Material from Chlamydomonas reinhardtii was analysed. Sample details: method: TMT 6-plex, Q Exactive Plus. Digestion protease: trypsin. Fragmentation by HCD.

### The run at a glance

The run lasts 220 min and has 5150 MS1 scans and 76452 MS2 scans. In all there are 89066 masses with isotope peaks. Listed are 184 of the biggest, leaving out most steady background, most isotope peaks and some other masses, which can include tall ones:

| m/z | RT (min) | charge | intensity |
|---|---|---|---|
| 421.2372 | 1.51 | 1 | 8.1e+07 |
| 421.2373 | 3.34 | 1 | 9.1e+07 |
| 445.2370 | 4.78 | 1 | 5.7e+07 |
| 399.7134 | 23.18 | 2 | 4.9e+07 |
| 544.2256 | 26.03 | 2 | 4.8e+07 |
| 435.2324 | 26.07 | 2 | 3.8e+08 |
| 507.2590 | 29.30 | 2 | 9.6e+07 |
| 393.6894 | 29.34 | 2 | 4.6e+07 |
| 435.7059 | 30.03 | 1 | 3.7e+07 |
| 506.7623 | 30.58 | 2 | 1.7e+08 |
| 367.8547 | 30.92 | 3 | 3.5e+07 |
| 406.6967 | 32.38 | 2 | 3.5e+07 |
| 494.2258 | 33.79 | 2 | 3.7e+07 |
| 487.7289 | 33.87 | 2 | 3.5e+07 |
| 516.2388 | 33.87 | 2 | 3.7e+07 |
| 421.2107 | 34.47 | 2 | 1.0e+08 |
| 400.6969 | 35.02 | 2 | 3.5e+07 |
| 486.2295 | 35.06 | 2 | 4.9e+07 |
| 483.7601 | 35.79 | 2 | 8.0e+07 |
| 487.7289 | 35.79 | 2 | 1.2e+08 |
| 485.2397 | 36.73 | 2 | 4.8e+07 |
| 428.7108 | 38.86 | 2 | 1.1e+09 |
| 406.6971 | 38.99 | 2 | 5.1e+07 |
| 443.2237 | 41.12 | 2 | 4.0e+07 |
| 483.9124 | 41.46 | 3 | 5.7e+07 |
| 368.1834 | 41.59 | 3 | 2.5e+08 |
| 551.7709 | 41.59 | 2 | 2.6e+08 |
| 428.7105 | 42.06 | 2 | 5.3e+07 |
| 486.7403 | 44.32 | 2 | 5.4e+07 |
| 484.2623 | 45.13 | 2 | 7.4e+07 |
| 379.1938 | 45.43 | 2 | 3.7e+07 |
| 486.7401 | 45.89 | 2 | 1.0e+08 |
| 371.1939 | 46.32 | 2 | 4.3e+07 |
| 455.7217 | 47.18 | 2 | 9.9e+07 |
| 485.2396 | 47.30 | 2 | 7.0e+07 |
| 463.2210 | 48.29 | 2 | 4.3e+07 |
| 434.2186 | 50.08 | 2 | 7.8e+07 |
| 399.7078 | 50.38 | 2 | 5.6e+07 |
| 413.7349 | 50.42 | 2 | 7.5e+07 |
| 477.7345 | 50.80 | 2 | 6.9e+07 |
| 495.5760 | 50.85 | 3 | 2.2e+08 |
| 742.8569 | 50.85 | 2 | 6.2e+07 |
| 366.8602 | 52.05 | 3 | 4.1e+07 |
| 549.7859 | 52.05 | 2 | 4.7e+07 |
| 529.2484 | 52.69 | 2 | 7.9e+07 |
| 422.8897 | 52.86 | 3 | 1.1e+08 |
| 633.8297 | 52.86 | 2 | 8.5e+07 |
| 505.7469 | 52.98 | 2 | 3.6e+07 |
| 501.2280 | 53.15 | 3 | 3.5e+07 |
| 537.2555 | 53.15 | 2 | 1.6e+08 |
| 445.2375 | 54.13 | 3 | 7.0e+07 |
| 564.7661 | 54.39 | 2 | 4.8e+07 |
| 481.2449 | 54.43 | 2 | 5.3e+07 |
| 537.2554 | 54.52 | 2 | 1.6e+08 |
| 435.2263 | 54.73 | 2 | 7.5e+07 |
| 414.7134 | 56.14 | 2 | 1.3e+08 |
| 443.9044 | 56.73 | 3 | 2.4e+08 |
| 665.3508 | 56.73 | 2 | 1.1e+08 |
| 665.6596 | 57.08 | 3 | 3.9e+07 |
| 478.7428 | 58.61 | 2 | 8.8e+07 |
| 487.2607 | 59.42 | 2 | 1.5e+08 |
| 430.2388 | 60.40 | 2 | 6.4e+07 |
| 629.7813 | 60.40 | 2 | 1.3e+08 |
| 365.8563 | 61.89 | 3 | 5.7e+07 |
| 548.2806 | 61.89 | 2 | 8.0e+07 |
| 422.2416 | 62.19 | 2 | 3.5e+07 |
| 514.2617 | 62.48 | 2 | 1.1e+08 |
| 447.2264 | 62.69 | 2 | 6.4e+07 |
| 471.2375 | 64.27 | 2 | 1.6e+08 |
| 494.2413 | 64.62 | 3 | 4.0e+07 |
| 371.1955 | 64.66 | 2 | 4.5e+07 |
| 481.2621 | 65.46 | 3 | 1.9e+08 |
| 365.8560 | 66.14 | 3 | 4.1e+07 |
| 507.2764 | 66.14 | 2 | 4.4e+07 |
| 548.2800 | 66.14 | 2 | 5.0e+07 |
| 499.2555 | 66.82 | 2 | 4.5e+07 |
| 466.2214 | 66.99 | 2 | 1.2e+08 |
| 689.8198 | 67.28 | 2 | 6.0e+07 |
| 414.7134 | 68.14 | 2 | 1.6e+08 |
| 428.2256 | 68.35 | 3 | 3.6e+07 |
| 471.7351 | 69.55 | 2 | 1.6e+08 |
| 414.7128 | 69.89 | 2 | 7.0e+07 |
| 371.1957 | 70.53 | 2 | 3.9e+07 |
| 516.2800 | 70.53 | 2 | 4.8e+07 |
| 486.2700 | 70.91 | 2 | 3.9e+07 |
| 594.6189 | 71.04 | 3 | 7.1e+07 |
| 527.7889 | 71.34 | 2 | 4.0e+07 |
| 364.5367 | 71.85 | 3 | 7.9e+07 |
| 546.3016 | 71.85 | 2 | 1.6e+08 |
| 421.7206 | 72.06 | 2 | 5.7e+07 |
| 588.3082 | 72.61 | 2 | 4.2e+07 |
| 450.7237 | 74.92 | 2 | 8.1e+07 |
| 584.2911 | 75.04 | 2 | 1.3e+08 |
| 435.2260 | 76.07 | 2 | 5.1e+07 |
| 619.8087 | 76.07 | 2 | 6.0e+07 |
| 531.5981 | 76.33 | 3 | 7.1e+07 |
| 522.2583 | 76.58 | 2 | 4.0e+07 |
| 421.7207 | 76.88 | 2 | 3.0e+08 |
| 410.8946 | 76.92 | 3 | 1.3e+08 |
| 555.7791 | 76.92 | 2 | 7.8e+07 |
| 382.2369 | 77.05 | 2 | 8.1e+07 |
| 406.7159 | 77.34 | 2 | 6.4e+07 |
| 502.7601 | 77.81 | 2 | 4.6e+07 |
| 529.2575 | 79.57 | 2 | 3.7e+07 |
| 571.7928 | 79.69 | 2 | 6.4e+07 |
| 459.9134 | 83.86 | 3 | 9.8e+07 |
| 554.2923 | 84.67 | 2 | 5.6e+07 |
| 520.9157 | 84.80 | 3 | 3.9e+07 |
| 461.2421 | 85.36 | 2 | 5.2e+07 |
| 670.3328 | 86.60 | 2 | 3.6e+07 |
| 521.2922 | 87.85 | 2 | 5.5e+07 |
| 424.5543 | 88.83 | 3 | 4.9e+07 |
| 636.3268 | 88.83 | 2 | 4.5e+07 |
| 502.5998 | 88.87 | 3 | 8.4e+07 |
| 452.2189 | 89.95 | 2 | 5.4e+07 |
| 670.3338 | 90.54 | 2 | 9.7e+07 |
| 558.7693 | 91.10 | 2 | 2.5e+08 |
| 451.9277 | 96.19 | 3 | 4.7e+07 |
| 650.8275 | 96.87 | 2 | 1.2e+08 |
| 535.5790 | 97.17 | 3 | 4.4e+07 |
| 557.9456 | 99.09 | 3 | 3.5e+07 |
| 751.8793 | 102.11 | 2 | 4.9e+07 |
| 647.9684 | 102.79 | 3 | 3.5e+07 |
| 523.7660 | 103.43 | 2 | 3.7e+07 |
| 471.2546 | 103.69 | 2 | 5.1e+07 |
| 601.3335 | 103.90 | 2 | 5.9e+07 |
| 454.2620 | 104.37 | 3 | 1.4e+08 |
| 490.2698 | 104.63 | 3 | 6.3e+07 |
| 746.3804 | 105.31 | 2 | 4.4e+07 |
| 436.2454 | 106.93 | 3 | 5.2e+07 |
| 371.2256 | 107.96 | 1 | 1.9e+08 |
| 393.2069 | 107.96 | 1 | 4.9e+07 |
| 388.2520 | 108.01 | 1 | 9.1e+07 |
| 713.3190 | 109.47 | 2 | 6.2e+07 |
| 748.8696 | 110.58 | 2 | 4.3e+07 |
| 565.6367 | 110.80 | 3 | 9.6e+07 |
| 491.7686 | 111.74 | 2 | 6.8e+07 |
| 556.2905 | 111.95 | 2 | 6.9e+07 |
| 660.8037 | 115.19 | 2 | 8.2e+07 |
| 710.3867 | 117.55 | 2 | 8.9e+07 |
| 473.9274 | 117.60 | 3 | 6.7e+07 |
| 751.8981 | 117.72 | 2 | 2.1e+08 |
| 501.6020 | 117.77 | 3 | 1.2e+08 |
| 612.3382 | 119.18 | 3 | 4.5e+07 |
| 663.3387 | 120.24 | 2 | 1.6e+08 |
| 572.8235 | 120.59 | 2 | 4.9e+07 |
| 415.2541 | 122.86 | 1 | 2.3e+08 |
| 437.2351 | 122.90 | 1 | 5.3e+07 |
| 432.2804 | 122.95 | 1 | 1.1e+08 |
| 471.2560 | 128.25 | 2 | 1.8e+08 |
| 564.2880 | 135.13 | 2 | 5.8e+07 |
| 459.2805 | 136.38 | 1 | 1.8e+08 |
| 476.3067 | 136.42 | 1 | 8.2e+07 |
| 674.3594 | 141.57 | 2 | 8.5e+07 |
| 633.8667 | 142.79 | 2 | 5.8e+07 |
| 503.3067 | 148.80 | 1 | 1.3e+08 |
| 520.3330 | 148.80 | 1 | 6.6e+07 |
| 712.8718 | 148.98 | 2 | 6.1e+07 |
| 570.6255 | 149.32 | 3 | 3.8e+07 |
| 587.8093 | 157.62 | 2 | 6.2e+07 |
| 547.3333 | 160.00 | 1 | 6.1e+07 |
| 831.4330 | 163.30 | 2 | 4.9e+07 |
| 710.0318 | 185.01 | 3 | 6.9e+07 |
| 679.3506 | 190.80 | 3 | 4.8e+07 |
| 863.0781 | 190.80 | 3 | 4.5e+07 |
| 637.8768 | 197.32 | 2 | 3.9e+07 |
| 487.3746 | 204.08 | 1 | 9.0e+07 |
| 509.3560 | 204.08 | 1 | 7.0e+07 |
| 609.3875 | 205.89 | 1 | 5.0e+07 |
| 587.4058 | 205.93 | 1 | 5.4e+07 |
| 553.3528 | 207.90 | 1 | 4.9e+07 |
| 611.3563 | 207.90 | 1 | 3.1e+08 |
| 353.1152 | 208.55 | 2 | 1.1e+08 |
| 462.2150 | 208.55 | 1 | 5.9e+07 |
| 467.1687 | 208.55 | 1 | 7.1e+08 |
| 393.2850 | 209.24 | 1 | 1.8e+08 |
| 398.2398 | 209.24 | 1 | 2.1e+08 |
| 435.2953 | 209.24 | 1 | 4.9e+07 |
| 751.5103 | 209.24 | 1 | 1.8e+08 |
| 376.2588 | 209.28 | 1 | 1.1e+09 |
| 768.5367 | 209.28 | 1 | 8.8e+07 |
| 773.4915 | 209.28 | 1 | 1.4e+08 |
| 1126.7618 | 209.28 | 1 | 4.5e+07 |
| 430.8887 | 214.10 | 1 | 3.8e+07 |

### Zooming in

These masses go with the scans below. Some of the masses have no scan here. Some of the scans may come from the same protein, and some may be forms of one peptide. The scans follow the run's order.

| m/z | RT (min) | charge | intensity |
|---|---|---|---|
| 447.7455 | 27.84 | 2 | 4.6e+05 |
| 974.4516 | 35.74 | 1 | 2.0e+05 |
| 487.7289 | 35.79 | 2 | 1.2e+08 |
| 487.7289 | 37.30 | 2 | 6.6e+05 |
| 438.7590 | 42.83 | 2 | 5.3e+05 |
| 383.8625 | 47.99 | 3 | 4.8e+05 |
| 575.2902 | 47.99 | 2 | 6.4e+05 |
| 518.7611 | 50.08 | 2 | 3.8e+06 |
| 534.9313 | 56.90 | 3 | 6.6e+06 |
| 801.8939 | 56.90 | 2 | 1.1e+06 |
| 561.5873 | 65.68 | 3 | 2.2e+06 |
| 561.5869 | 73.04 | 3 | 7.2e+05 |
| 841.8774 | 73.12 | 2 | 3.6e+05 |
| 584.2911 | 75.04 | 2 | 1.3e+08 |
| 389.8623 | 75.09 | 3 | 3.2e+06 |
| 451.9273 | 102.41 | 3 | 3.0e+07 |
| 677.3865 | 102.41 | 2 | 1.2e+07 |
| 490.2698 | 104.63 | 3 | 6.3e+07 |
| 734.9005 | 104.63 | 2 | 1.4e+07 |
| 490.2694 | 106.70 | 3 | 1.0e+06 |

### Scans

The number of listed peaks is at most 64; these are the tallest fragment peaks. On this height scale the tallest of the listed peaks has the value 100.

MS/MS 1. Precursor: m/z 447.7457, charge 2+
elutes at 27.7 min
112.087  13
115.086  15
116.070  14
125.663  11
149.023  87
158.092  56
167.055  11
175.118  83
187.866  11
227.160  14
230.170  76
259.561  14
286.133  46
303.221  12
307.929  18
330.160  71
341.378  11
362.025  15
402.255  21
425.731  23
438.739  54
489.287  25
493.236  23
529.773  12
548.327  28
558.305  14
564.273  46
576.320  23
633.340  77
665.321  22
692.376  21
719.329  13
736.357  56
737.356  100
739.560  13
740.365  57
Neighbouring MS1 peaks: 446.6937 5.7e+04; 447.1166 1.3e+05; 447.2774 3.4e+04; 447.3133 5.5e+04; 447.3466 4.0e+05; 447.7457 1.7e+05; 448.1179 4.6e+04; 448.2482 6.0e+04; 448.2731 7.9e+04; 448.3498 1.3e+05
Best match: [+229.1629]-TASSGSR - 0.90
Protein: Calcium-transporting ATPase (CHLRE_12g505350v5, A0A2K3D2Z5)
What each peak is: 112.087 = imm(R-NH3); 158.092 = y1-NH3; 175.118 = y1; 230.170 = whole tag; 303.221 = a1; 402.255 = b2; 438.739 = precursor-H2O++; 489.287 = b3; 493.236 = y5; 548.327 = a4; 558.305 = b4-H2O; 564.273 = y6; 576.320 = b4; 633.340 = b5

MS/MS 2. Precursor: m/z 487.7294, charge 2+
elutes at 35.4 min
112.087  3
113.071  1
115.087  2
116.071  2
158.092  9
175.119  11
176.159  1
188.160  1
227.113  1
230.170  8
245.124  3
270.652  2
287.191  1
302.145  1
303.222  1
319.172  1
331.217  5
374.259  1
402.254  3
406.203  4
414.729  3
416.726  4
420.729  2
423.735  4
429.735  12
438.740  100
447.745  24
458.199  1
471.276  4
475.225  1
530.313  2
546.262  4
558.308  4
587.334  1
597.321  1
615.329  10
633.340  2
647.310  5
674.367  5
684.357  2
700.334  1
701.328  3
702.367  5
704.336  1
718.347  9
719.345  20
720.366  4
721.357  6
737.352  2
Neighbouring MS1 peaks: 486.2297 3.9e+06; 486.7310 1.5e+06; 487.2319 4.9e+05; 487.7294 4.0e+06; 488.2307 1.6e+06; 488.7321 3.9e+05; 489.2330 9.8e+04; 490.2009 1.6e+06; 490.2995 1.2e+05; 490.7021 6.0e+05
Best match: [+229.1629]-TAS[+79.9663]SGSR - 0.85 or something else - 0.15
Protein: Calcium-transporting ATPase (CHLRE_12g505350v5, A0A2K3D2Z5)
What each peak is: 112.087 = imm(R-NH3); 158.092 = y1-NH3; 175.119 = y1; 230.170 = whole tag; 245.124 = y2-NH3; 302.145 = y3-NH3; 303.222 = a1; 319.172 = y3; 331.217 = b1; 374.259 = a2; 402.254 = b2; 406.203 = y4; 438.740 = precursor-H3PO4++; 471.276 = b3-H3PO4; 475.225 = y5-H3PO4; 546.262 = y6-H3PO4; 558.308 = b4-H3PO4; 615.329 = b5-H3PO4; 702.367 = b6-H3PO4

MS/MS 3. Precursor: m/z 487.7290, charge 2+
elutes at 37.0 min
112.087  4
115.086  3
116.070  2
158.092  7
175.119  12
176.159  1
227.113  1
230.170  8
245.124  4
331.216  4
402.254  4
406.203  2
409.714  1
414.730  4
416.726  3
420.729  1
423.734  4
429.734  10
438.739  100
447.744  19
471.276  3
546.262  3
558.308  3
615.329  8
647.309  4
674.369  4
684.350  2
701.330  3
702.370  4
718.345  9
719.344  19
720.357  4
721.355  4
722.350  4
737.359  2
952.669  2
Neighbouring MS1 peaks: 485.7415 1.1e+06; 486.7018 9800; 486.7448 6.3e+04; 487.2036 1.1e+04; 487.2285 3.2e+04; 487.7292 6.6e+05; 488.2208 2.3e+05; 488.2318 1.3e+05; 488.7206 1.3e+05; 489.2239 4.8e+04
Same precursor as scan 2, but 2 min later. The peaks in common include scan 2's b1, b2, y1 and y4.
Best match: [+229.1629]-TAS[+79.9663]SGSR - 0.95
Protein: Calcium-transporting ATPase (CHLRE_12g505350v5, A0A2K3D2Z5)
What each peak is: 112.087 = imm(R-NH3); 158.092 = y1-NH3; 175.119 = y1; 230.170 = whole tag; 245.124 = y2-NH3; 331.216 = b1; 402.254 = b2; 406.203 = y4; 438.739 = precursor-H3PO4++; 471.276 = b3-H3PO4; 546.262 = y6-H3PO4; 558.308 = b4-H3PO4; 615.329 = b5-H3PO4; 702.370 = b6-H3PO4

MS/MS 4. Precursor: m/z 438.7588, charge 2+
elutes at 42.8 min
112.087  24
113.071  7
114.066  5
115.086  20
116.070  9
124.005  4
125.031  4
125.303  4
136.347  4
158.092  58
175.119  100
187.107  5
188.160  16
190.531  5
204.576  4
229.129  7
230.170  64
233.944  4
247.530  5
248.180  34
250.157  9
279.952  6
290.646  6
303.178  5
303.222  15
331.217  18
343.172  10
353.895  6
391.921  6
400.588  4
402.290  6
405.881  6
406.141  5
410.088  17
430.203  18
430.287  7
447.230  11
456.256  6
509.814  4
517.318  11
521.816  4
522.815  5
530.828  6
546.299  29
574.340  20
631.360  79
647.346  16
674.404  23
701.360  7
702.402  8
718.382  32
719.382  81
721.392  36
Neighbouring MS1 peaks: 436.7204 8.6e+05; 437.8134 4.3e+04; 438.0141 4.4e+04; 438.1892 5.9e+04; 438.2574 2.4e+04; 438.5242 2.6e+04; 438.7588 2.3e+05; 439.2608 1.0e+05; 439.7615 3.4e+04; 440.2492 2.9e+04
Best match: [+229.1629]-TVSGGAR - 0.70 or something else - 0.30
Protein: Calcium-transporting ATPase (CHLRE_12g505350v5, A0A2K3D2Z5), if the peptide is right
What each peak is: 112.087 = imm(R-NH3); 158.092 = y1-NH3; 175.119 = y1; 187.107 = internal-VS; 229.129 = y2-NH3; 230.170 = whole tag; 303.178 = y3; 303.222 = a1; 331.217 = b1; 343.172 = y4-NH3; 402.290 = a2; 430.203 = y5-NH3; 430.287 = b2; 447.230 = y5; 517.318 = b3; 546.299 = y6; 574.340 = b4; 631.360 = b5; 674.404 = a6; 702.402 = b6

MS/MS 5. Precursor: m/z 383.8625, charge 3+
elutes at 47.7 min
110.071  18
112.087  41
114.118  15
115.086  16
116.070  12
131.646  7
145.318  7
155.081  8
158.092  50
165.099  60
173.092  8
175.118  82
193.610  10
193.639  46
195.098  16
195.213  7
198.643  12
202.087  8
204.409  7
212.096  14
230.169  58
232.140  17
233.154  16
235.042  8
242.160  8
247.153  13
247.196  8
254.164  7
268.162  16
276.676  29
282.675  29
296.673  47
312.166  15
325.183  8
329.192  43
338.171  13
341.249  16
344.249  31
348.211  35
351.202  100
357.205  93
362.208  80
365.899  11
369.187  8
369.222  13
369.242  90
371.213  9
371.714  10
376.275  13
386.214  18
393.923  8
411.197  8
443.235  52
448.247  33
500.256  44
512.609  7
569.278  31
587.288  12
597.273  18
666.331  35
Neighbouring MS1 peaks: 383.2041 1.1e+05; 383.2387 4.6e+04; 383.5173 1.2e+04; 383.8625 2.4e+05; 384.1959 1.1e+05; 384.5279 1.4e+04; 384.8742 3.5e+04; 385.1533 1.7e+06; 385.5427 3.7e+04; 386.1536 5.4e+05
Best match: [+229.1629]-RPS[+79.9663]GGGPGR - 0.99
Protein: Flagellar associated protein (CHLRE_03g191800v5, A0A2K3DYF5)
What each peak is: 112.087 = imm(R-NH3); 155.081 = internal-GP; 158.092 = y1-NH3; 165.099 = y3++; 175.118 = y1; 193.610 = y4++; 193.639 = b1++; 230.169 = whole tag; 232.140 = y2; 276.676 = b3-H3PO4++; 312.166 = y3-NH3; 329.192 = y3; 351.202 = precursor-H3PO4+++; 362.208 = b6-H3PO4++; 369.187 = y4-NH3; 386.214 = y4; 411.197 = b6++; 443.235 = y5; 500.256 = y6; 569.278 = y7-H3PO4; 666.331 = y8-H3PO4

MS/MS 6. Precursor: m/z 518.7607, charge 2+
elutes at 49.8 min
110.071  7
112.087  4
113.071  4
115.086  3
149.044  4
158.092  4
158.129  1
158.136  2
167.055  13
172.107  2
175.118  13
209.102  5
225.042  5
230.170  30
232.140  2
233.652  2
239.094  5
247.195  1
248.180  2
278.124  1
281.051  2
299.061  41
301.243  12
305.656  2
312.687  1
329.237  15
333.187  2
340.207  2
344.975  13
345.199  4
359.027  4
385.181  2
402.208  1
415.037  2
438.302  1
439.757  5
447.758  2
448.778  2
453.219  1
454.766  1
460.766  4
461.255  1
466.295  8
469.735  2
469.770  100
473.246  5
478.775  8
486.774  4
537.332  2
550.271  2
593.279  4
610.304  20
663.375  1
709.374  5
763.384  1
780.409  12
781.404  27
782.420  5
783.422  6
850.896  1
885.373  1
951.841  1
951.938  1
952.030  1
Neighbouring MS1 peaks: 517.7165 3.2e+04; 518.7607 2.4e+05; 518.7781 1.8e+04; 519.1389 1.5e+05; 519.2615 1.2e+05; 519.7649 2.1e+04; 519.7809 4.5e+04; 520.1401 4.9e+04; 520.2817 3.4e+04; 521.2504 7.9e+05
Best match: [+229.1629]-VHAS[+79.9663]TGR - 0.99
Protein: Calcium-transporting ATPase (CHLRE_12g505350v5, A0A2K3D2Z5)
What each peak is: 110.071 = imm(H); 112.087 = imm(R-NH3); 158.092 = y1-NH3; 175.118 = y1; 209.102 = internal-HA; 230.170 = whole tag; 232.140 = y2; 301.243 = a1; 305.656 = y6-H3PO4++; 329.237 = b1; 333.187 = y3; 402.208 = y4-H3PO4; 438.302 = a2; 466.295 = b2; 469.770 = precursor-H3PO4++; 473.246 = y5-H3PO4; 537.332 = b3; 610.304 = y6-H3PO4

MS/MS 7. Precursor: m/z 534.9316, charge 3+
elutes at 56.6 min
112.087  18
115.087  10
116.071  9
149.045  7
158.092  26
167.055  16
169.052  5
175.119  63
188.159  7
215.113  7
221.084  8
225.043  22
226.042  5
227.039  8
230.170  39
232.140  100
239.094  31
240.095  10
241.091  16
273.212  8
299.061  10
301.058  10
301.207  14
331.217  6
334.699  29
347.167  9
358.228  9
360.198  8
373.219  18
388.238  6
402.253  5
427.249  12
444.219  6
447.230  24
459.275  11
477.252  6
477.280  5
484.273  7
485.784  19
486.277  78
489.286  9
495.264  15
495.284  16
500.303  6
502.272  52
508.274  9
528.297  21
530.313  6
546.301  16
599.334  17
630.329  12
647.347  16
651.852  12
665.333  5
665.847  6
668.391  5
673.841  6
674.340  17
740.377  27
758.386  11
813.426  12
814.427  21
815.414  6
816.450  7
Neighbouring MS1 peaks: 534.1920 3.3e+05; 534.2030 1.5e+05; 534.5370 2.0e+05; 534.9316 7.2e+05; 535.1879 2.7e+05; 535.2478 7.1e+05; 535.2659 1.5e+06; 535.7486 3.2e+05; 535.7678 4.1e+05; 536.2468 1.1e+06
Relative to scan 2, this peptide measures about 628.33 Da heavier. Recurring here: that scan's b1, b2 and y1.
Best match: [+229.1629]-TASS[+79.9663]GSRTVSGGAR - 0.55 or [+229.1629]-TASSGS[+79.9663]RTVSGGAR - 0.40
Protein: Calcium-transporting ATPase (CHLRE_12g505350v5, A0A2K3D2Z5)
What each peak is (first sequence): 112.087 = imm(R-NH3); 158.092 = y1-NH3; 175.119 = y1; 215.113 = y5-H2O++; 230.170 = whole tag; 331.217 = b1; 360.198 = y4; 402.253 = b2; 447.230 = y5; 489.286 = b3; 502.272 = precursor-H3PO4+++; 546.301 = y6; 647.347 = y7; 665.847 = b13-H3PO4++

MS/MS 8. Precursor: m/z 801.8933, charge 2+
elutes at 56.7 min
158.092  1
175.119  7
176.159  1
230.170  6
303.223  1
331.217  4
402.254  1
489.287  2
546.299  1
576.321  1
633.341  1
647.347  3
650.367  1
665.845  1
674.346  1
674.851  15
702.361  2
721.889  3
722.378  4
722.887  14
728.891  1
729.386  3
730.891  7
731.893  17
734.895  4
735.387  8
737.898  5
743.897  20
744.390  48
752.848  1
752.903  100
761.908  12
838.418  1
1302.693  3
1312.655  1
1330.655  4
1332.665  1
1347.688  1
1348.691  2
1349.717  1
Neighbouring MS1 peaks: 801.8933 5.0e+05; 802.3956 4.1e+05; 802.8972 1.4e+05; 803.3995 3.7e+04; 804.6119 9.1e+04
Compared with scan 2, the neutral mass is about 628.33 Da heavier. Shared peaks include scan 2's b1, b2 and y1.
Best match: [+229.1629]-TASSGS[+79.9663]RTVSGGAR - 0.95
Protein: Calcium-transporting ATPase (CHLRE_12g505350v5, A0A2K3D2Z5)
What each peak is: 158.092 = y1-NH3; 175.119 = y1; 230.170 = whole tag; 303.223 = a1; 331.217 = b1; 402.254 = b2; 489.287 = b3; 546.299 = y6; 576.321 = b4; 633.341 = b5; 647.347 = y7; 665.845 = b13-H3PO4++; 702.361 = b6-H3PO4; 752.903 = precursor-H3PO4++

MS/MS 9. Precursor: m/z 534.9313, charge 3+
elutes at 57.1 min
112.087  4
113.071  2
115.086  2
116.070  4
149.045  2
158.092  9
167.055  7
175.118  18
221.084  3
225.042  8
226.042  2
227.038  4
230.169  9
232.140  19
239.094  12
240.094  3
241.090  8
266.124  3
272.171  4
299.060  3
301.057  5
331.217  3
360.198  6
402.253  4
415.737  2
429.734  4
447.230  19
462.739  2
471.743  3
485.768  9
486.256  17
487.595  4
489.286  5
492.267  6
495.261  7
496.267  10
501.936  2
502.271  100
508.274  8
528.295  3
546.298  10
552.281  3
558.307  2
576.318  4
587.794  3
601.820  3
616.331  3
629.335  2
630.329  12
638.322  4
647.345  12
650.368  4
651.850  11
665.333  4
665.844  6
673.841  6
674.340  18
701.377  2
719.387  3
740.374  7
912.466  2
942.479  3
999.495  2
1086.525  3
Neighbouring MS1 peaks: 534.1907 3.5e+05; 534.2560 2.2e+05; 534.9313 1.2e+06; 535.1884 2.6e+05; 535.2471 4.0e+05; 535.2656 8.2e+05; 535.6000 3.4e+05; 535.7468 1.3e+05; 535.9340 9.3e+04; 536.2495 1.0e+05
Same neutral mass as scan 8, at another charge and at about the same time. Shared peaks include scan 8's b1, b2, b3, b4, y1, y6 and y7.
Best match: [+229.1629]-TASSGS[+79.9663]RTVSGGAR - 0.90 or [+229.1629]-TASS[+79.9663]GSRTVSGGAR - 0.10
Protein: Calcium-transporting ATPase (CHLRE_12g505350v5, A0A2K3D2Z5)
What each peak is (first sequence): 112.087 = imm(R-NH3); 158.092 = y1-NH3; 175.118 = y1; 230.169 = whole tag; 331.217 = b1; 360.198 = y4; 402.253 = b2; 429.734 = b7-H3PO4++; 447.230 = y5; 489.286 = b3; 502.271 = precursor-H3PO4+++; 546.298 = y6; 552.281 = y12-H3PO4++; 558.307 = b4-H2O; 576.318 = b4; 587.794 = y13-H3PO4++; 601.820 = b11-H3PO4++; 629.335 = y7-H2O; 647.345 = y7; 665.844 = b13-H3PO4++

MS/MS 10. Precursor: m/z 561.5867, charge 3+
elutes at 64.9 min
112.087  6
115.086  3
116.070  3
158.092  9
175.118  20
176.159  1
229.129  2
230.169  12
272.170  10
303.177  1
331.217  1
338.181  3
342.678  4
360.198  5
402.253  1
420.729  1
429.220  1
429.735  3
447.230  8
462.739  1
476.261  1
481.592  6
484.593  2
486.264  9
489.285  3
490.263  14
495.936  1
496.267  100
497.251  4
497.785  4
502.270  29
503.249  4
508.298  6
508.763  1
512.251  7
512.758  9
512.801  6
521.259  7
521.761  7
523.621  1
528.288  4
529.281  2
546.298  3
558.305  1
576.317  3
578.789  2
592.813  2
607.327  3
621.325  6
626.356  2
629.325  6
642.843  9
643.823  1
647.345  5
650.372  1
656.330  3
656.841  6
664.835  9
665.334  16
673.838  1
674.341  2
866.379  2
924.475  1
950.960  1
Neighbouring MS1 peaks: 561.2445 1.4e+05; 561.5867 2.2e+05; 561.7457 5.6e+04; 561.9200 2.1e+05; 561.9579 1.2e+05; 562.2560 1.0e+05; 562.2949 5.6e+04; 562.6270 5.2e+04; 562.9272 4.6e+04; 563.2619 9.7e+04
Relative to scan 9, this peptide measures about 79.97 Da heavier. Shared peaks include scan 9's b1, b2, b3, b4, y1, y4, y5 and y6.
Best match: [+229.1629]-TASSGS[+79.9663]RT[+79.9663]VSGGAR - 0.65 or [+229.1629]-TASS[+79.9663]GS[+79.9663]RTVSGGAR - 0.05 or [+229.1629]-TASS[+79.9663]GSRT[+79.9663]VSGGAR - 0.05 or [+229.1629]-TASSGS[+79.9663]RTVS[+79.9663]GGAR - 0.05 or something else - 0.20
Protein: Calcium-transporting ATPase (CHLRE_12g505350v5, A0A2K3D2Z5)
What each peak is (first sequence): 112.087 = imm(R-NH3); 158.092 = y1-NH3; 175.118 = y1; 229.129 = y2-NH3; 230.169 = whole tag; 303.177 = y3; 331.217 = b1; 360.198 = y4; 402.253 = b2; 429.220 = y5-H2O; 429.735 = b7-H3PO4++; 447.230 = y5; 489.285 = b3; 528.288 = y6-H2O; 546.298 = y6; 558.305 = b4-H2O; 576.317 = b4; 866.379 = y8-NH3

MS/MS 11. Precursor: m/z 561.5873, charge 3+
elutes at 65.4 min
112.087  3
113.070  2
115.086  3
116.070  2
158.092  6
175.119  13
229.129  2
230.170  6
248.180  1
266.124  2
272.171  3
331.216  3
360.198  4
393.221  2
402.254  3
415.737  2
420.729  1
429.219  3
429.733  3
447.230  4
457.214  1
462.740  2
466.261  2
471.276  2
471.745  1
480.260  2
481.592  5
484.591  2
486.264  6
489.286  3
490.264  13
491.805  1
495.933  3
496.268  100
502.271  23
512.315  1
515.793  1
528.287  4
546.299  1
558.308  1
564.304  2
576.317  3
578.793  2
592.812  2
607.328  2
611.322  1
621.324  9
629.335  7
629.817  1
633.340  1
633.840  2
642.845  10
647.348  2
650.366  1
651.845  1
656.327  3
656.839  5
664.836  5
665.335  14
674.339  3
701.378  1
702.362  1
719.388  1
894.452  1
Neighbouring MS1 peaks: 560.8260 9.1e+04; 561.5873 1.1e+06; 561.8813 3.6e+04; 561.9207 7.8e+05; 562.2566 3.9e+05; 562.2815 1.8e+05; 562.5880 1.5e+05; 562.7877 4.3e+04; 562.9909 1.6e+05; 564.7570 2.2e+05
Relative to scan 9, this peptide measures about 79.97 Da heavier. Recurring here: scan 9's b1, b2, b3, b4, y1, y4, y5 and y6.
Best match: [+229.1629]-TASSGS[+79.9663]RT[+79.9663]VSGGAR - 0.70 or [+229.1629]-TASSGS[+79.9663]RTVS[+79.9663]GGAR - 0.30
Protein: Calcium-transporting ATPase (CHLRE_12g505350v5, A0A2K3D2Z5)
What each peak is (first sequence): 112.087 = imm(R-NH3); 158.092 = y1-NH3; 175.119 = y1; 229.129 = y2-NH3; 230.170 = whole tag; 331.216 = b1; 360.198 = y4; 393.221 = y8-H3PO4++; 402.254 = b2; 429.219 = y5-H2O; 429.733 = b7-H3PO4++; 447.230 = y5; 471.276 = b3-H2O; 489.286 = b3; 528.287 = y6-H2O; 546.299 = y6; 558.308 = b4-H2O; 576.317 = b4; 629.335 = y7-H3PO4; 633.340 = b5; 702.362 = b6-H3PO4

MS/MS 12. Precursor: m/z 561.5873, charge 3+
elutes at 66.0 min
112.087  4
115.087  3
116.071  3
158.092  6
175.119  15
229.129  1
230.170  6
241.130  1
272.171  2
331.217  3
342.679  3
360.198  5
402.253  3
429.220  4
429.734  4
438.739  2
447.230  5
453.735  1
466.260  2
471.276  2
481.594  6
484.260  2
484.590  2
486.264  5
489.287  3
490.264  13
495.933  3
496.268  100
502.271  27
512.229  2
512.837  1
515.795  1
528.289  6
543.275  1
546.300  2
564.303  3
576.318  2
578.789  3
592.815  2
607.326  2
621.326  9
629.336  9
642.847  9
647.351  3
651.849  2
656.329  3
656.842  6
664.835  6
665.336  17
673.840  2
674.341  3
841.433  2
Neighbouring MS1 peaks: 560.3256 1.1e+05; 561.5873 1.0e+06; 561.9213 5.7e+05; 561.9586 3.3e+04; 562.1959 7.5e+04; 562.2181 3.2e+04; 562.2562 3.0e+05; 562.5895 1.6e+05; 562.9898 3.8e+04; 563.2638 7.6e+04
Against scan 9, this peptide measures about 79.97 Da heavier. Recurring here: scan 9's b1, b2, b3, b4, y1, y4, y5 and y6.
Best match: [+229.1629]-TASSGS[+79.9663]RT[+79.9663]VSGGAR - 0.65 or [+229.1629]-TASSGS[+79.9663]RTVS[+79.9663]GGAR - 0.20 or [+229.1629]-TASS[+79.9663]GSRT[+79.9663]VSGGAR - 0.05
Protein: Calcium-transporting ATPase (CHLRE_12g505350v5, A0A2K3D2Z5)
What each peak is (first sequence): 112.087 = imm(R-NH3); 158.092 = y1-NH3; 175.119 = y1; 229.129 = y2-NH3; 230.170 = whole tag; 331.217 = b1; 360.198 = y4; 402.253 = b2; 429.220 = y5-H2O; 429.734 = b7-H3PO4++; 447.230 = y5; 471.276 = b3-H2O; 489.287 = b3; 528.289 = y6-H2O; 546.300 = y6; 576.318 = b4; 629.336 = y7-H3PO4

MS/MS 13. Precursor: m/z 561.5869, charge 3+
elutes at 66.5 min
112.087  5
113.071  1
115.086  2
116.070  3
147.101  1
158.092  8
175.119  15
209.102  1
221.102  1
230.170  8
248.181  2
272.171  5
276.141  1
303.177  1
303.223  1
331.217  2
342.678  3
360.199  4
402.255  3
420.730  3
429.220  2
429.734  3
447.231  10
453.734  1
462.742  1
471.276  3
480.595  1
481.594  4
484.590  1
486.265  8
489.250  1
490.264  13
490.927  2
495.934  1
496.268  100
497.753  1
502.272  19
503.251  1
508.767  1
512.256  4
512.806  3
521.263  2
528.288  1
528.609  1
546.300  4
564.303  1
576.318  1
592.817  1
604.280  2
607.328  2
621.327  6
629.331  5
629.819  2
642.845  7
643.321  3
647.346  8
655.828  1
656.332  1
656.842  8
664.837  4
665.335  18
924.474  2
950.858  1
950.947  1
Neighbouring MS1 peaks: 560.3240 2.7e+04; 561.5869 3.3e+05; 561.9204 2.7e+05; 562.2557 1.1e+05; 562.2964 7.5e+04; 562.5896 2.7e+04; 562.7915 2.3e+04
Best match: [+229.1629]-TAS[+79.9663]S[+79.9663]GSRTVSGGAR - 0.25 or [+229.1629]-TAS[+79.9663]SGS[+79.9663]RTVSGGAR - 0.25 or [+229.1629]-TAS[+79.9663]SGSRT[+79.9663]VSGGAR - 0.25 or [+229.1629]-TASSGS[+79.9663]RT[+79.9663]VSGGAR - 0.15
Protein: Calcium-transporting ATPase (CHLRE_12g505350v5, A0A2K3D2Z5)
What each peak is (first sequence): 112.087 = imm(R-NH3); 158.092 = y1-NH3; 175.119 = y1; 230.170 = whole tag; 303.177 = y3; 303.223 = a1; 331.217 = b1; 360.199 = y4; 402.255 = b2; 429.220 = y5-H2O; 447.231 = y5; 471.276 = b3-H3PO4; 508.767 = y11-H3PO4++; 528.288 = y6-H2O; 546.300 = y6; 629.331 = y7-H2O; 647.346 = y7

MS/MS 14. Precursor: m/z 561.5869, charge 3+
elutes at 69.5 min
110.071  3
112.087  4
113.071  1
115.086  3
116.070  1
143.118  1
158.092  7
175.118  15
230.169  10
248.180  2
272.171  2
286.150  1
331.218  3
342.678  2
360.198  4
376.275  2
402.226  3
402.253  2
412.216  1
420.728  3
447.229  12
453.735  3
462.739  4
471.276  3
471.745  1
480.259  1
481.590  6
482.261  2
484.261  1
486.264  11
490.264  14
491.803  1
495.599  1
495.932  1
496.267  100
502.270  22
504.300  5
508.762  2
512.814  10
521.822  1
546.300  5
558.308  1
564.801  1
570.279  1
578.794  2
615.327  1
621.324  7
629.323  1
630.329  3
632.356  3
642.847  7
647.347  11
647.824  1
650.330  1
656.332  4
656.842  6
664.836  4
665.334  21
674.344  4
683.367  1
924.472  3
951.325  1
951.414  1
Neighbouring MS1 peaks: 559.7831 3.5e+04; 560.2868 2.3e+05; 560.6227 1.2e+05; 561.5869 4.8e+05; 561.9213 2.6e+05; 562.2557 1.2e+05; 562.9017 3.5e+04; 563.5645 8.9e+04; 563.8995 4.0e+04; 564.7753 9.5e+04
Against scan 9, this peptide measures about 79.97 Da heavier. Shared peaks include that scan's b1, b2, y1, y4, y5, y6 and y7.
Best match: [+229.1629]-TAS[+79.9663]SGS[+79.9663]RTVSGGAR - 0.90
Protein: Calcium-transporting ATPase (CHLRE_12g505350v5, A0A2K3D2Z5)
What each peak is: 112.087 = imm(R-NH3); 158.092 = y1-NH3; 175.118 = y1; 230.169 = whole tag; 286.150 = y3-NH3; 331.218 = b1; 360.198 = y4; 402.226 = y8++; 402.253 = b2; 447.229 = y5; 471.276 = b3-H3PO4; 508.762 = y11-H3PO4++; 546.300 = y6; 558.308 = b4-H3PO4; 615.327 = b5-H3PO4; 647.347 = y7

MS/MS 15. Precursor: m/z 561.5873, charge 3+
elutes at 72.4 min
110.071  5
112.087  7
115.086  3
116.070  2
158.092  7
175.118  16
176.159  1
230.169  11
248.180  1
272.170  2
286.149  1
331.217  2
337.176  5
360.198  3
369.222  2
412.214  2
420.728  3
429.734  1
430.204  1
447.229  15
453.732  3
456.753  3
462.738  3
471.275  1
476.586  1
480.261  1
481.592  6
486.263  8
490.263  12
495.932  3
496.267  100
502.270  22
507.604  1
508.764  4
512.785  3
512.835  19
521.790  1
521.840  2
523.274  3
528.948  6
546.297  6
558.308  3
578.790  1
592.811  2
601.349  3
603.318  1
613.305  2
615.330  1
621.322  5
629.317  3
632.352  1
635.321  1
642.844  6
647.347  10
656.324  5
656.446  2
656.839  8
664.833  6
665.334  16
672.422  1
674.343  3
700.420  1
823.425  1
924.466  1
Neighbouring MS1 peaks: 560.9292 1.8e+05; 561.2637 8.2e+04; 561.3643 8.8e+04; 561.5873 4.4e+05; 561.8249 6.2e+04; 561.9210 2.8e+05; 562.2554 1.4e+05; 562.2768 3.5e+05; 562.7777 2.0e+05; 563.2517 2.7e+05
Same precursor as scan 14, but 3 min later. Recurring here: scan 14's b1, y1, y4, y5, y6 and y7.
Best match: [+229.1629]-TAS[+79.9663]SGS[+79.9663]RTVSGGAR - 0.80 or [+229.1629]-TAS[+79.9663]SGSRT[+79.9663]VSGGAR - 0.10 or [+229.1629]-T[+79.9663]ASSGS[+79.9663]RTVSGGAR - 0.05
Protein: Calcium-transporting ATPase (CHLRE_12g505350v5, A0A2K3D2Z5)
What each peak is (first sequence): 112.087 = imm(R-NH3); 158.092 = y1-NH3; 175.118 = y1; 230.169 = whole tag; 286.149 = y3-NH3; 331.217 = b1; 360.198 = y4; 430.204 = y5-NH3; 447.229 = y5; 471.275 = b3-H3PO4; 508.764 = y11-H3PO4++; 546.297 = y6; 558.308 = b4-H3PO4; 615.330 = b5-H3PO4; 647.347 = y7

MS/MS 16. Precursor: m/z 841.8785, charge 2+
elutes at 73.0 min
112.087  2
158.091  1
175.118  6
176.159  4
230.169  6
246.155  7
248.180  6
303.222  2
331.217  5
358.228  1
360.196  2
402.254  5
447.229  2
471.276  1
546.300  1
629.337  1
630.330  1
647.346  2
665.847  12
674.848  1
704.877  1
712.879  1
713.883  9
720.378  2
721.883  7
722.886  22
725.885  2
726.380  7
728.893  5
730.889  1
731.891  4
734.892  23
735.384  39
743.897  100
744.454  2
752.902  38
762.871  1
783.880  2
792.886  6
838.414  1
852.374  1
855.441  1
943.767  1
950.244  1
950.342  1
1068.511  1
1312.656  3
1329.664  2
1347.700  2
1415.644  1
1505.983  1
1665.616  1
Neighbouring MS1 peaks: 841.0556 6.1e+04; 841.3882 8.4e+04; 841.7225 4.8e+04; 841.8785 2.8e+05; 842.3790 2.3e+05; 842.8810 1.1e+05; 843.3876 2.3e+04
Best match: [+229.1629]-TAS[+79.9663]SGS[+79.9663]RTVSGGAR - 0.35 or [+229.1629]-TAS[+79.9663]S[+79.9663]GSRTVSGGAR - 0.35 or [+229.1629]-TASS[+79.9663]GS[+79.9663]RTVSGGAR - 0.10 or [+229.1629]-TAS[+79.9663]SGSRT[+79.9663]VSGGAR - 0.05 or something else - 0.15
Protein: Calcium-transporting ATPase (CHLRE_12g505350v5, A0A2K3D2Z5)
What each peak is (first sequence): 112.087 = imm(R-NH3); 158.091 = y1-NH3; 175.118 = y1; 230.169 = whole tag; 246.155 = y2; 303.222 = a1; 331.217 = b1; 360.196 = y4; 402.254 = b2; 447.229 = y5; 471.276 = b3-H3PO4; 546.300 = y6; 629.337 = y7-H2O; 647.346 = y7; 792.886 = precursor-H3PO4++

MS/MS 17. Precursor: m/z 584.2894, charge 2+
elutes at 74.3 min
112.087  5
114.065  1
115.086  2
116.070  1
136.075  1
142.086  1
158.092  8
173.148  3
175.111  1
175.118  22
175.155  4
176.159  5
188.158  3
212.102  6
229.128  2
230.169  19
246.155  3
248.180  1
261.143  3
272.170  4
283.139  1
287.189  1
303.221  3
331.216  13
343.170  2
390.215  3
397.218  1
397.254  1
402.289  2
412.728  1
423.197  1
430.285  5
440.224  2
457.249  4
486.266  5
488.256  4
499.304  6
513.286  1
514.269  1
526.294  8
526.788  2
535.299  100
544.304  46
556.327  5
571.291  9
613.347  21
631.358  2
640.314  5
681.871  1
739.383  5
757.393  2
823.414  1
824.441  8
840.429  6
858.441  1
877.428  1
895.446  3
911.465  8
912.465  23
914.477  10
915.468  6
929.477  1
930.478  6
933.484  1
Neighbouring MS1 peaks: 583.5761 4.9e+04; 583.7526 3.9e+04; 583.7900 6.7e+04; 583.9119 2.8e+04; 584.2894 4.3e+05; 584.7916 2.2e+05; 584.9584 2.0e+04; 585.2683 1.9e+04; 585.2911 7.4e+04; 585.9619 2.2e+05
Best match: [+229.1629]-TVS[+79.9663]GGPNAR - 0.99
Protein: Calcium-transporting ATPase (CHLRE_12g505350v5, A0A2K3D2Z5)
What each peak is: 112.087 = imm(R-NH3); 158.092 = y1-NH3; 175.118 = y1; 212.102 = internal-PN; 229.128 = y4++; 230.169 = whole tag; 246.155 = y2; 283.139 = internal-PNA; 303.221 = a1; 331.216 = b1; 343.170 = y3-NH3; 402.289 = a2; 430.285 = b2; 440.224 = y4-NH3; 457.249 = y4; 499.304 = b3-H3PO4; 514.269 = y5; 535.299 = precursor-H3PO4++; 556.327 = b4-H3PO4; 571.291 = y6; 613.347 = b5-H3PO4; 640.314 = y7-H3PO4; 739.383 = y8-H3PO4; 824.441 = b7-H3PO4

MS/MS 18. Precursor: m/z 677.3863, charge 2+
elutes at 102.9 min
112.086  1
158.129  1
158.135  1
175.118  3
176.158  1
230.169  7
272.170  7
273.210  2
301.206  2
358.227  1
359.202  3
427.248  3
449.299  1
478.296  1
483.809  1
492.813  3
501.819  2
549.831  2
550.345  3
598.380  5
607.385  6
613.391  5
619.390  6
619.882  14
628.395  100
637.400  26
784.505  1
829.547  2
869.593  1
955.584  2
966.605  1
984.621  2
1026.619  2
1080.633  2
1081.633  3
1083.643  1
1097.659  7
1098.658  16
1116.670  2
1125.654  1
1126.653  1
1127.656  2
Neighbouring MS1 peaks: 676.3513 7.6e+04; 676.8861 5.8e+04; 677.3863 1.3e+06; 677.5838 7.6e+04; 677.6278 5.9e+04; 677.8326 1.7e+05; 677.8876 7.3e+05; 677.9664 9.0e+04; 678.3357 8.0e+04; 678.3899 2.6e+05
Best match: [+229.1629]-AGS[+79.9663]K[+229.1629]LSPR - 0.99
Protein: Calcium-transporting ATPase (CHLRE_12g505350v5, A0A2K3D2Z5)
What each peak is: 112.086 = imm(R-NH3); 175.118 = y1; 230.169 = whole tag; 272.170 = y2; 273.210 = a1; 301.206 = b1; 358.227 = b2; 359.202 = y3; 427.248 = b3-H3PO4; 449.299 = b5-H3PO4++; 478.296 = y7-H3PO4++; 492.813 = b6-H3PO4++; 628.395 = precursor-H3PO4++; 784.505 = b4-H3PO4; 829.547 = y5; 955.584 = y7-H3PO4; 984.621 = b6-H3PO4

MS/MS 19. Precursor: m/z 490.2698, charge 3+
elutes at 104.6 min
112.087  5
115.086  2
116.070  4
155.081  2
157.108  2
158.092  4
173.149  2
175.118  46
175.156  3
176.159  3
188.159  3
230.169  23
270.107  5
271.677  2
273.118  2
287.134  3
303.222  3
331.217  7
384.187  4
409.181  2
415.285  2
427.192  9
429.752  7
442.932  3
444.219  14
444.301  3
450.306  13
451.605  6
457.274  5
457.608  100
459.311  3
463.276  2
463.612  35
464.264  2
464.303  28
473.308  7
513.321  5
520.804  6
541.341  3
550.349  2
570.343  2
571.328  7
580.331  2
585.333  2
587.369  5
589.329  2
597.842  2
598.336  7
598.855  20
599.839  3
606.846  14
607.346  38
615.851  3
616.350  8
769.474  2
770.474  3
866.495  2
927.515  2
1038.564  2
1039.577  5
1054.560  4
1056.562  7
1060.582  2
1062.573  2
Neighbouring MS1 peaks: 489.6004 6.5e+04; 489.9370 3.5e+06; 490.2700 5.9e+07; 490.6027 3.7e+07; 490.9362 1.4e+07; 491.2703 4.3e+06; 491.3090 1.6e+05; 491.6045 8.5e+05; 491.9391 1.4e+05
Best match: [+229.1629]-TLS[+79.9663]GK[+229.1629]PGDR - 0.99
Protein: Calcium-transporting ATPase (CHLRE_12g505350v5, A0A2K3D2Z5)
What each peak is: 112.087 = imm(R-NH3); 155.081 = internal-PG; 157.108 = y1-H2O; 158.092 = y1-NH3; 175.118 = y1; 230.169 = whole tag; 270.107 = internal-PGD; 273.118 = y2-NH3; 303.222 = a1; 331.217 = b1; 415.285 = internal-GK[+229.1629]; 427.192 = y4-NH3; 429.752 = y6++; 444.219 = y4; 444.301 = b2; 457.608 = precursor-H3PO4+++; 464.264 = y7-H3PO4++; 464.303 = b5-H3PO4++; 513.321 = b3-H3PO4; 520.804 = y8-H3PO4++; 541.341 = b7-H3PO4++; 570.343 = b4-H3PO4; 598.855 = b8-H3PO4++; 927.515 = y7-H3PO4

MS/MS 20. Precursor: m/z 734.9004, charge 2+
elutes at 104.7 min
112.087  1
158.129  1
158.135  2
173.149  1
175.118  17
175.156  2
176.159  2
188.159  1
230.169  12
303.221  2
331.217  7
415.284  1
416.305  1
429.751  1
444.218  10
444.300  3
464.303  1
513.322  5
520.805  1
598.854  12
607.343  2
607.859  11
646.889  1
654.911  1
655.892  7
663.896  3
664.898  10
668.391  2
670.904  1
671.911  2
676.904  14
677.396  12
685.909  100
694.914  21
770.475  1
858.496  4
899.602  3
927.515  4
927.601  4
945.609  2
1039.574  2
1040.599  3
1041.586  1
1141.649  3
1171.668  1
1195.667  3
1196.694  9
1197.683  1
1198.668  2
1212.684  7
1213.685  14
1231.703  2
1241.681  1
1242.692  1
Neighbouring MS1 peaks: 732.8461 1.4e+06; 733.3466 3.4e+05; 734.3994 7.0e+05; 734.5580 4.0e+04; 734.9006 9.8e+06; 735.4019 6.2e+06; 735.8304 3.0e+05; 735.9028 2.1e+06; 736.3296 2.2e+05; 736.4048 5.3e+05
The same neutral mass as scan 19, at another charge and at about the same time. Shared peaks include scan 19's b1, b2, y1, y4 and y6++.
Best match: [+229.1629]-TLS[+79.9663]GK[+229.1629]PGDR - 0.99
Protein: Calcium-transporting ATPase (CHLRE_12g505350v5, A0A2K3D2Z5)
What each peak is: 112.087 = imm(R-NH3); 175.118 = y1; 230.169 = whole tag; 303.221 = a1; 331.217 = b1; 415.284 = internal-GK[+229.1629]; 416.305 = a2; 429.751 = y6++; 444.218 = y4; 444.300 = b2; 464.303 = b5-H3PO4++; 513.322 = b3-H3PO4; 520.805 = y8-H3PO4++; 598.854 = b8-H3PO4++; 685.909 = precursor-H3PO4++; 858.496 = y6; 927.515 = y7-H3PO4; 927.601 = b5-H3PO4; 1040.599 = y8-H3PO4; 1196.694 = b8-H3PO4

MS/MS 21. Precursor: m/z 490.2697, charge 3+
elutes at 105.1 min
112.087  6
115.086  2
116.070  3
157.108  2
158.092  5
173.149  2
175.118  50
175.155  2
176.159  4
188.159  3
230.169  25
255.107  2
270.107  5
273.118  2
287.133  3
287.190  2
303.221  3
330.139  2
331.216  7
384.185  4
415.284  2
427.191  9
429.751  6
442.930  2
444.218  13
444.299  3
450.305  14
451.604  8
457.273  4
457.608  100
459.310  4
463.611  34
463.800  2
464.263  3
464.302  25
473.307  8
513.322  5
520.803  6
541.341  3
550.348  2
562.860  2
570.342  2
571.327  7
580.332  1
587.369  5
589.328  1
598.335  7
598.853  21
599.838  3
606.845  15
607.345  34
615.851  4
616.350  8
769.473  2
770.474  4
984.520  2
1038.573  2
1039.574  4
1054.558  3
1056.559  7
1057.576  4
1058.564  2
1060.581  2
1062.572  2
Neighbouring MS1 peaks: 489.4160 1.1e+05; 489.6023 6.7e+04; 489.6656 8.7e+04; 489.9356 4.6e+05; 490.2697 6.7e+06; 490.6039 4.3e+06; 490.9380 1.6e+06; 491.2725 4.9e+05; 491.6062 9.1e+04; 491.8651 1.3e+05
The same precursor as scan 19. The peaks in common include scan 19's b1, b2, y1, y4 and y6++.
Best match: [+229.1629]-TLS[+79.9663]GK[+229.1629]PGDR - 0.99
Protein: Calcium-transporting ATPase (CHLRE_12g505350v5, A0A2K3D2Z5)
What each peak is: 112.087 = imm(R-NH3); 157.108 = y1-H2O; 158.092 = y1-NH3; 175.118 = y1; 230.169 = whole tag; 270.107 = internal-PGD; 273.118 = y2-NH3; 303.221 = a1; 330.139 = y3-NH3; 331.216 = b1; 415.284 = internal-GK[+229.1629]; 427.191 = y4-NH3; 429.751 = y6++; 444.218 = y4; 444.299 = b2; 457.608 = precursor-H3PO4+++; 464.263 = y7-H3PO4++; 464.302 = b5-H3PO4++; 513.322 = b3-H3PO4; 520.803 = y8-H3PO4++; 541.341 = b7-H3PO4++; 570.342 = b4-H3PO4; 598.853 = b8-H3PO4++

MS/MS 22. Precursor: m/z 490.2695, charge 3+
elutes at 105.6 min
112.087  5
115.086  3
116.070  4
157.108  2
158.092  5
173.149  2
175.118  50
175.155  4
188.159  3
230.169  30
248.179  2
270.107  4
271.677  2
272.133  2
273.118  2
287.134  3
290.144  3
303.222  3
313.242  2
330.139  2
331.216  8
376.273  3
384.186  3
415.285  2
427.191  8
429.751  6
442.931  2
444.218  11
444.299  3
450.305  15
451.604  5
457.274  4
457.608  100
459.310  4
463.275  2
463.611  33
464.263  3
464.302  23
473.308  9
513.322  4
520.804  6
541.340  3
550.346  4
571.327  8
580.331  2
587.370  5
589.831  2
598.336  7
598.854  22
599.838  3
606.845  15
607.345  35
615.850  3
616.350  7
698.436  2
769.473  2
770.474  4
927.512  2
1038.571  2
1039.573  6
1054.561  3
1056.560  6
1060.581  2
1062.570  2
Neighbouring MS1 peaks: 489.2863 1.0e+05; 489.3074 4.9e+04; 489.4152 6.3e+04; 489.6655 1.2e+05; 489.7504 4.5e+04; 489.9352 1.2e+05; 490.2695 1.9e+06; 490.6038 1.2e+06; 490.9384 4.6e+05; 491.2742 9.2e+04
Same neutral mass as scan 20, at another charge. Recurring here: that scan's b1, b2, y1, y4 and y6++.
Best match: [+229.1629]-TLS[+79.9663]GK[+229.1629]PGDR - 0.99
Protein: Calcium-transporting ATPase (CHLRE_12g505350v5, A0A2K3D2Z5)
What each peak is: 112.087 = imm(R-NH3); 157.108 = y1-H2O; 158.092 = y1-NH3; 175.118 = y1; 230.169 = whole tag; 270.107 = internal-PGD; 272.133 = y2-H2O; 273.118 = y2-NH3; 290.144 = y2; 303.222 = a1; 330.139 = y3-NH3; 331.216 = b1; 415.285 = internal-GK[+229.1629]; 427.191 = y4-NH3; 429.751 = y6++; 444.218 = y4; 444.299 = b2; 457.608 = precursor-H3PO4+++; 464.263 = y7-H3PO4++; 464.302 = b5-H3PO4++; 513.322 = b3-H3PO4; 520.804 = y8-H3PO4++; 541.340 = b7-H3PO4++; 598.854 = b8-H3PO4++; 927.512 = y7-H3PO4

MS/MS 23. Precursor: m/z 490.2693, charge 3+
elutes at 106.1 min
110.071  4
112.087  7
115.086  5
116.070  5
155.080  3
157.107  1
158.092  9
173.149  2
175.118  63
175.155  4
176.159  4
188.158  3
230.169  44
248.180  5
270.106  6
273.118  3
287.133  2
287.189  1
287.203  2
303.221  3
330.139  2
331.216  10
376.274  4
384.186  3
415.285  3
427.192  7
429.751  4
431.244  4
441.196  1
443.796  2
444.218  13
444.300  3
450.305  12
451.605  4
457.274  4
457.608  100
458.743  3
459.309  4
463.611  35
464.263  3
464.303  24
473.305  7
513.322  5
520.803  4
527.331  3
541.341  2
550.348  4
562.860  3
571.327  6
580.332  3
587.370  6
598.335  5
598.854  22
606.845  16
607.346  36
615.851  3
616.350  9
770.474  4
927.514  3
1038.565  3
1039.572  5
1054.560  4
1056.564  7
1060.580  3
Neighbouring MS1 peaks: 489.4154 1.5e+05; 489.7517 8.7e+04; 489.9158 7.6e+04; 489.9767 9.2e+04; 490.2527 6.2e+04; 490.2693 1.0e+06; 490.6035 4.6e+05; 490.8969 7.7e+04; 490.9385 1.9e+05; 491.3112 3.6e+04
Same neutral mass as scan 20, in a different charge state. Shared peaks include scan 20's b1, b2, y1, y4 and y6++.
Best match: [+229.1629]-TLS[+79.9663]GK[+229.1629]PGDR - 0.99
Protein: Calcium-transporting ATPase (CHLRE_12g505350v5, A0A2K3D2Z5)
What each peak is: 112.087 = imm(R-NH3); 155.080 = internal-PG; 157.107 = y1-H2O; 158.092 = y1-NH3; 175.118 = y1; 230.169 = whole tag; 270.106 = internal-PGD; 273.118 = y2-NH3; 303.221 = a1; 330.139 = y3-NH3; 331.216 = b1; 415.285 = internal-GK[+229.1629]; 427.192 = y4-NH3; 429.751 = y6++; 444.218 = y4; 444.300 = b2; 457.608 = precursor-H3PO4+++; 464.263 = y7-H3PO4++; 464.303 = b5-H3PO4++; 513.322 = b3-H3PO4; 520.803 = y8-H3PO4++; 541.341 = b7-H3PO4++; 598.854 = b8-H3PO4++; 927.514 = y7-H3PO4

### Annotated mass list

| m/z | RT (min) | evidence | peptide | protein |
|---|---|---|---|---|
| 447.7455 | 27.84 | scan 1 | [+229.1629]-TASSGSR | Calcium-transporting ATPase (A0A2K3D2Z5) |
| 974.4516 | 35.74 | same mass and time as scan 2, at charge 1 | [+229.1629]-TAS[+79.9663]SGSR | Calcium-transporting ATPase (A0A2K3D2Z5) |
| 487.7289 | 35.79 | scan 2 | [+229.1629]-TAS[+79.9663]SGSR | Calcium-transporting ATPase (A0A2K3D2Z5) |
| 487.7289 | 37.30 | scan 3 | [+229.1629]-TAS[+79.9663]SGSR | Calcium-transporting ATPase (A0A2K3D2Z5) |
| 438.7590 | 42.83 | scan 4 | [+229.1629]-TVSGGAR (uncertain) | Calcium-transporting ATPase (A0A2K3D2Z5), if the peptide is right |
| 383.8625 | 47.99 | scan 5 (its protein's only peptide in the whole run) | [+229.1629]-RPS[+79.9663]GGGPGR | Flagellar associated protein (A0A2K3DYF5) (rests on one peptide) |
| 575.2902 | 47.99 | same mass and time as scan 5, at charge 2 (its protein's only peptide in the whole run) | [+229.1629]-RPS[+79.9663]GGGPGR | Flagellar associated protein (A0A2K3DYF5) (rests on one peptide) |
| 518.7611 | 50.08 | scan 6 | [+229.1629]-VHAS[+79.9663]TGR | Calcium-transporting ATPase (A0A2K3D2Z5) |
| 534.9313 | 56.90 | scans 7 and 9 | [+229.1629]-TASSGS[+79.9663]RTVSGGAR (site uncertain) | Calcium-transporting ATPase (A0A2K3D2Z5) |
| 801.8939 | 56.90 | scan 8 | [+229.1629]-TASSGS[+79.9663]RTVSGGAR | Calcium-transporting ATPase (A0A2K3D2Z5) |
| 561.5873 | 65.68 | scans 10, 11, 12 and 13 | [+229.1629]-TASSGS[+79.9663]RT[+79.9663]VSGGAR (site uncertain) | Calcium-transporting ATPase (A0A2K3D2Z5) |
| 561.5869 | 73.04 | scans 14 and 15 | [+229.1629]-TAS[+79.9663]SGS[+79.9663]RTVSGGAR | Calcium-transporting ATPase (A0A2K3D2Z5) |
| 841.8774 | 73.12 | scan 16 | [+229.1629]-TAS[+79.9663]SGS[+79.9663]RTVSGGAR (site uncertain) | Calcium-transporting ATPase (A0A2K3D2Z5) |
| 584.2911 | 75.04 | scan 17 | [+229.1629]-TVS[+79.9663]GGPNAR | Calcium-transporting ATPase (A0A2K3D2Z5) |
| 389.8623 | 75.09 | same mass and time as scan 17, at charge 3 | [+229.1629]-TVS[+79.9663]GGPNAR | Calcium-transporting ATPase (A0A2K3D2Z5) |
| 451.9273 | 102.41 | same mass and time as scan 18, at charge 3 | [+229.1629]-AGS[+79.9663]K[+229.1629]LSPR | Calcium-transporting ATPase (A0A2K3D2Z5) |
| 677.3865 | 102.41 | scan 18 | [+229.1629]-AGS[+79.9663]K[+229.1629]LSPR | Calcium-transporting ATPase (A0A2K3D2Z5) |
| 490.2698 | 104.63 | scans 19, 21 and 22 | [+229.1629]-TLS[+79.9663]GK[+229.1629]PGDR | Calcium-transporting ATPase (A0A2K3D2Z5) |
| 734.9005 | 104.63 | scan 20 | [+229.1629]-TLS[+79.9663]GK[+229.1629]PGDR | Calcium-transporting ATPase (A0A2K3D2Z5) |
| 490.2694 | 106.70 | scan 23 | [+229.1629]-TLS[+79.9663]GK[+229.1629]PGDR | Calcium-transporting ATPase (A0A2K3D2Z5) |

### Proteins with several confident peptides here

- Scans 1, 2, 3, 6, 7, 8, 9, 10, 11, 12, 13, 14, 15, 16, 17, 18, 19, 20, 21, 22 and 23: 6 peptides of Calcium-transporting ATPase (CHLRE_12g505350v5, A0A2K3D2Z5). These scans cover residues 1073-1119 of its 1127 residues. Scan 4 may belong here too.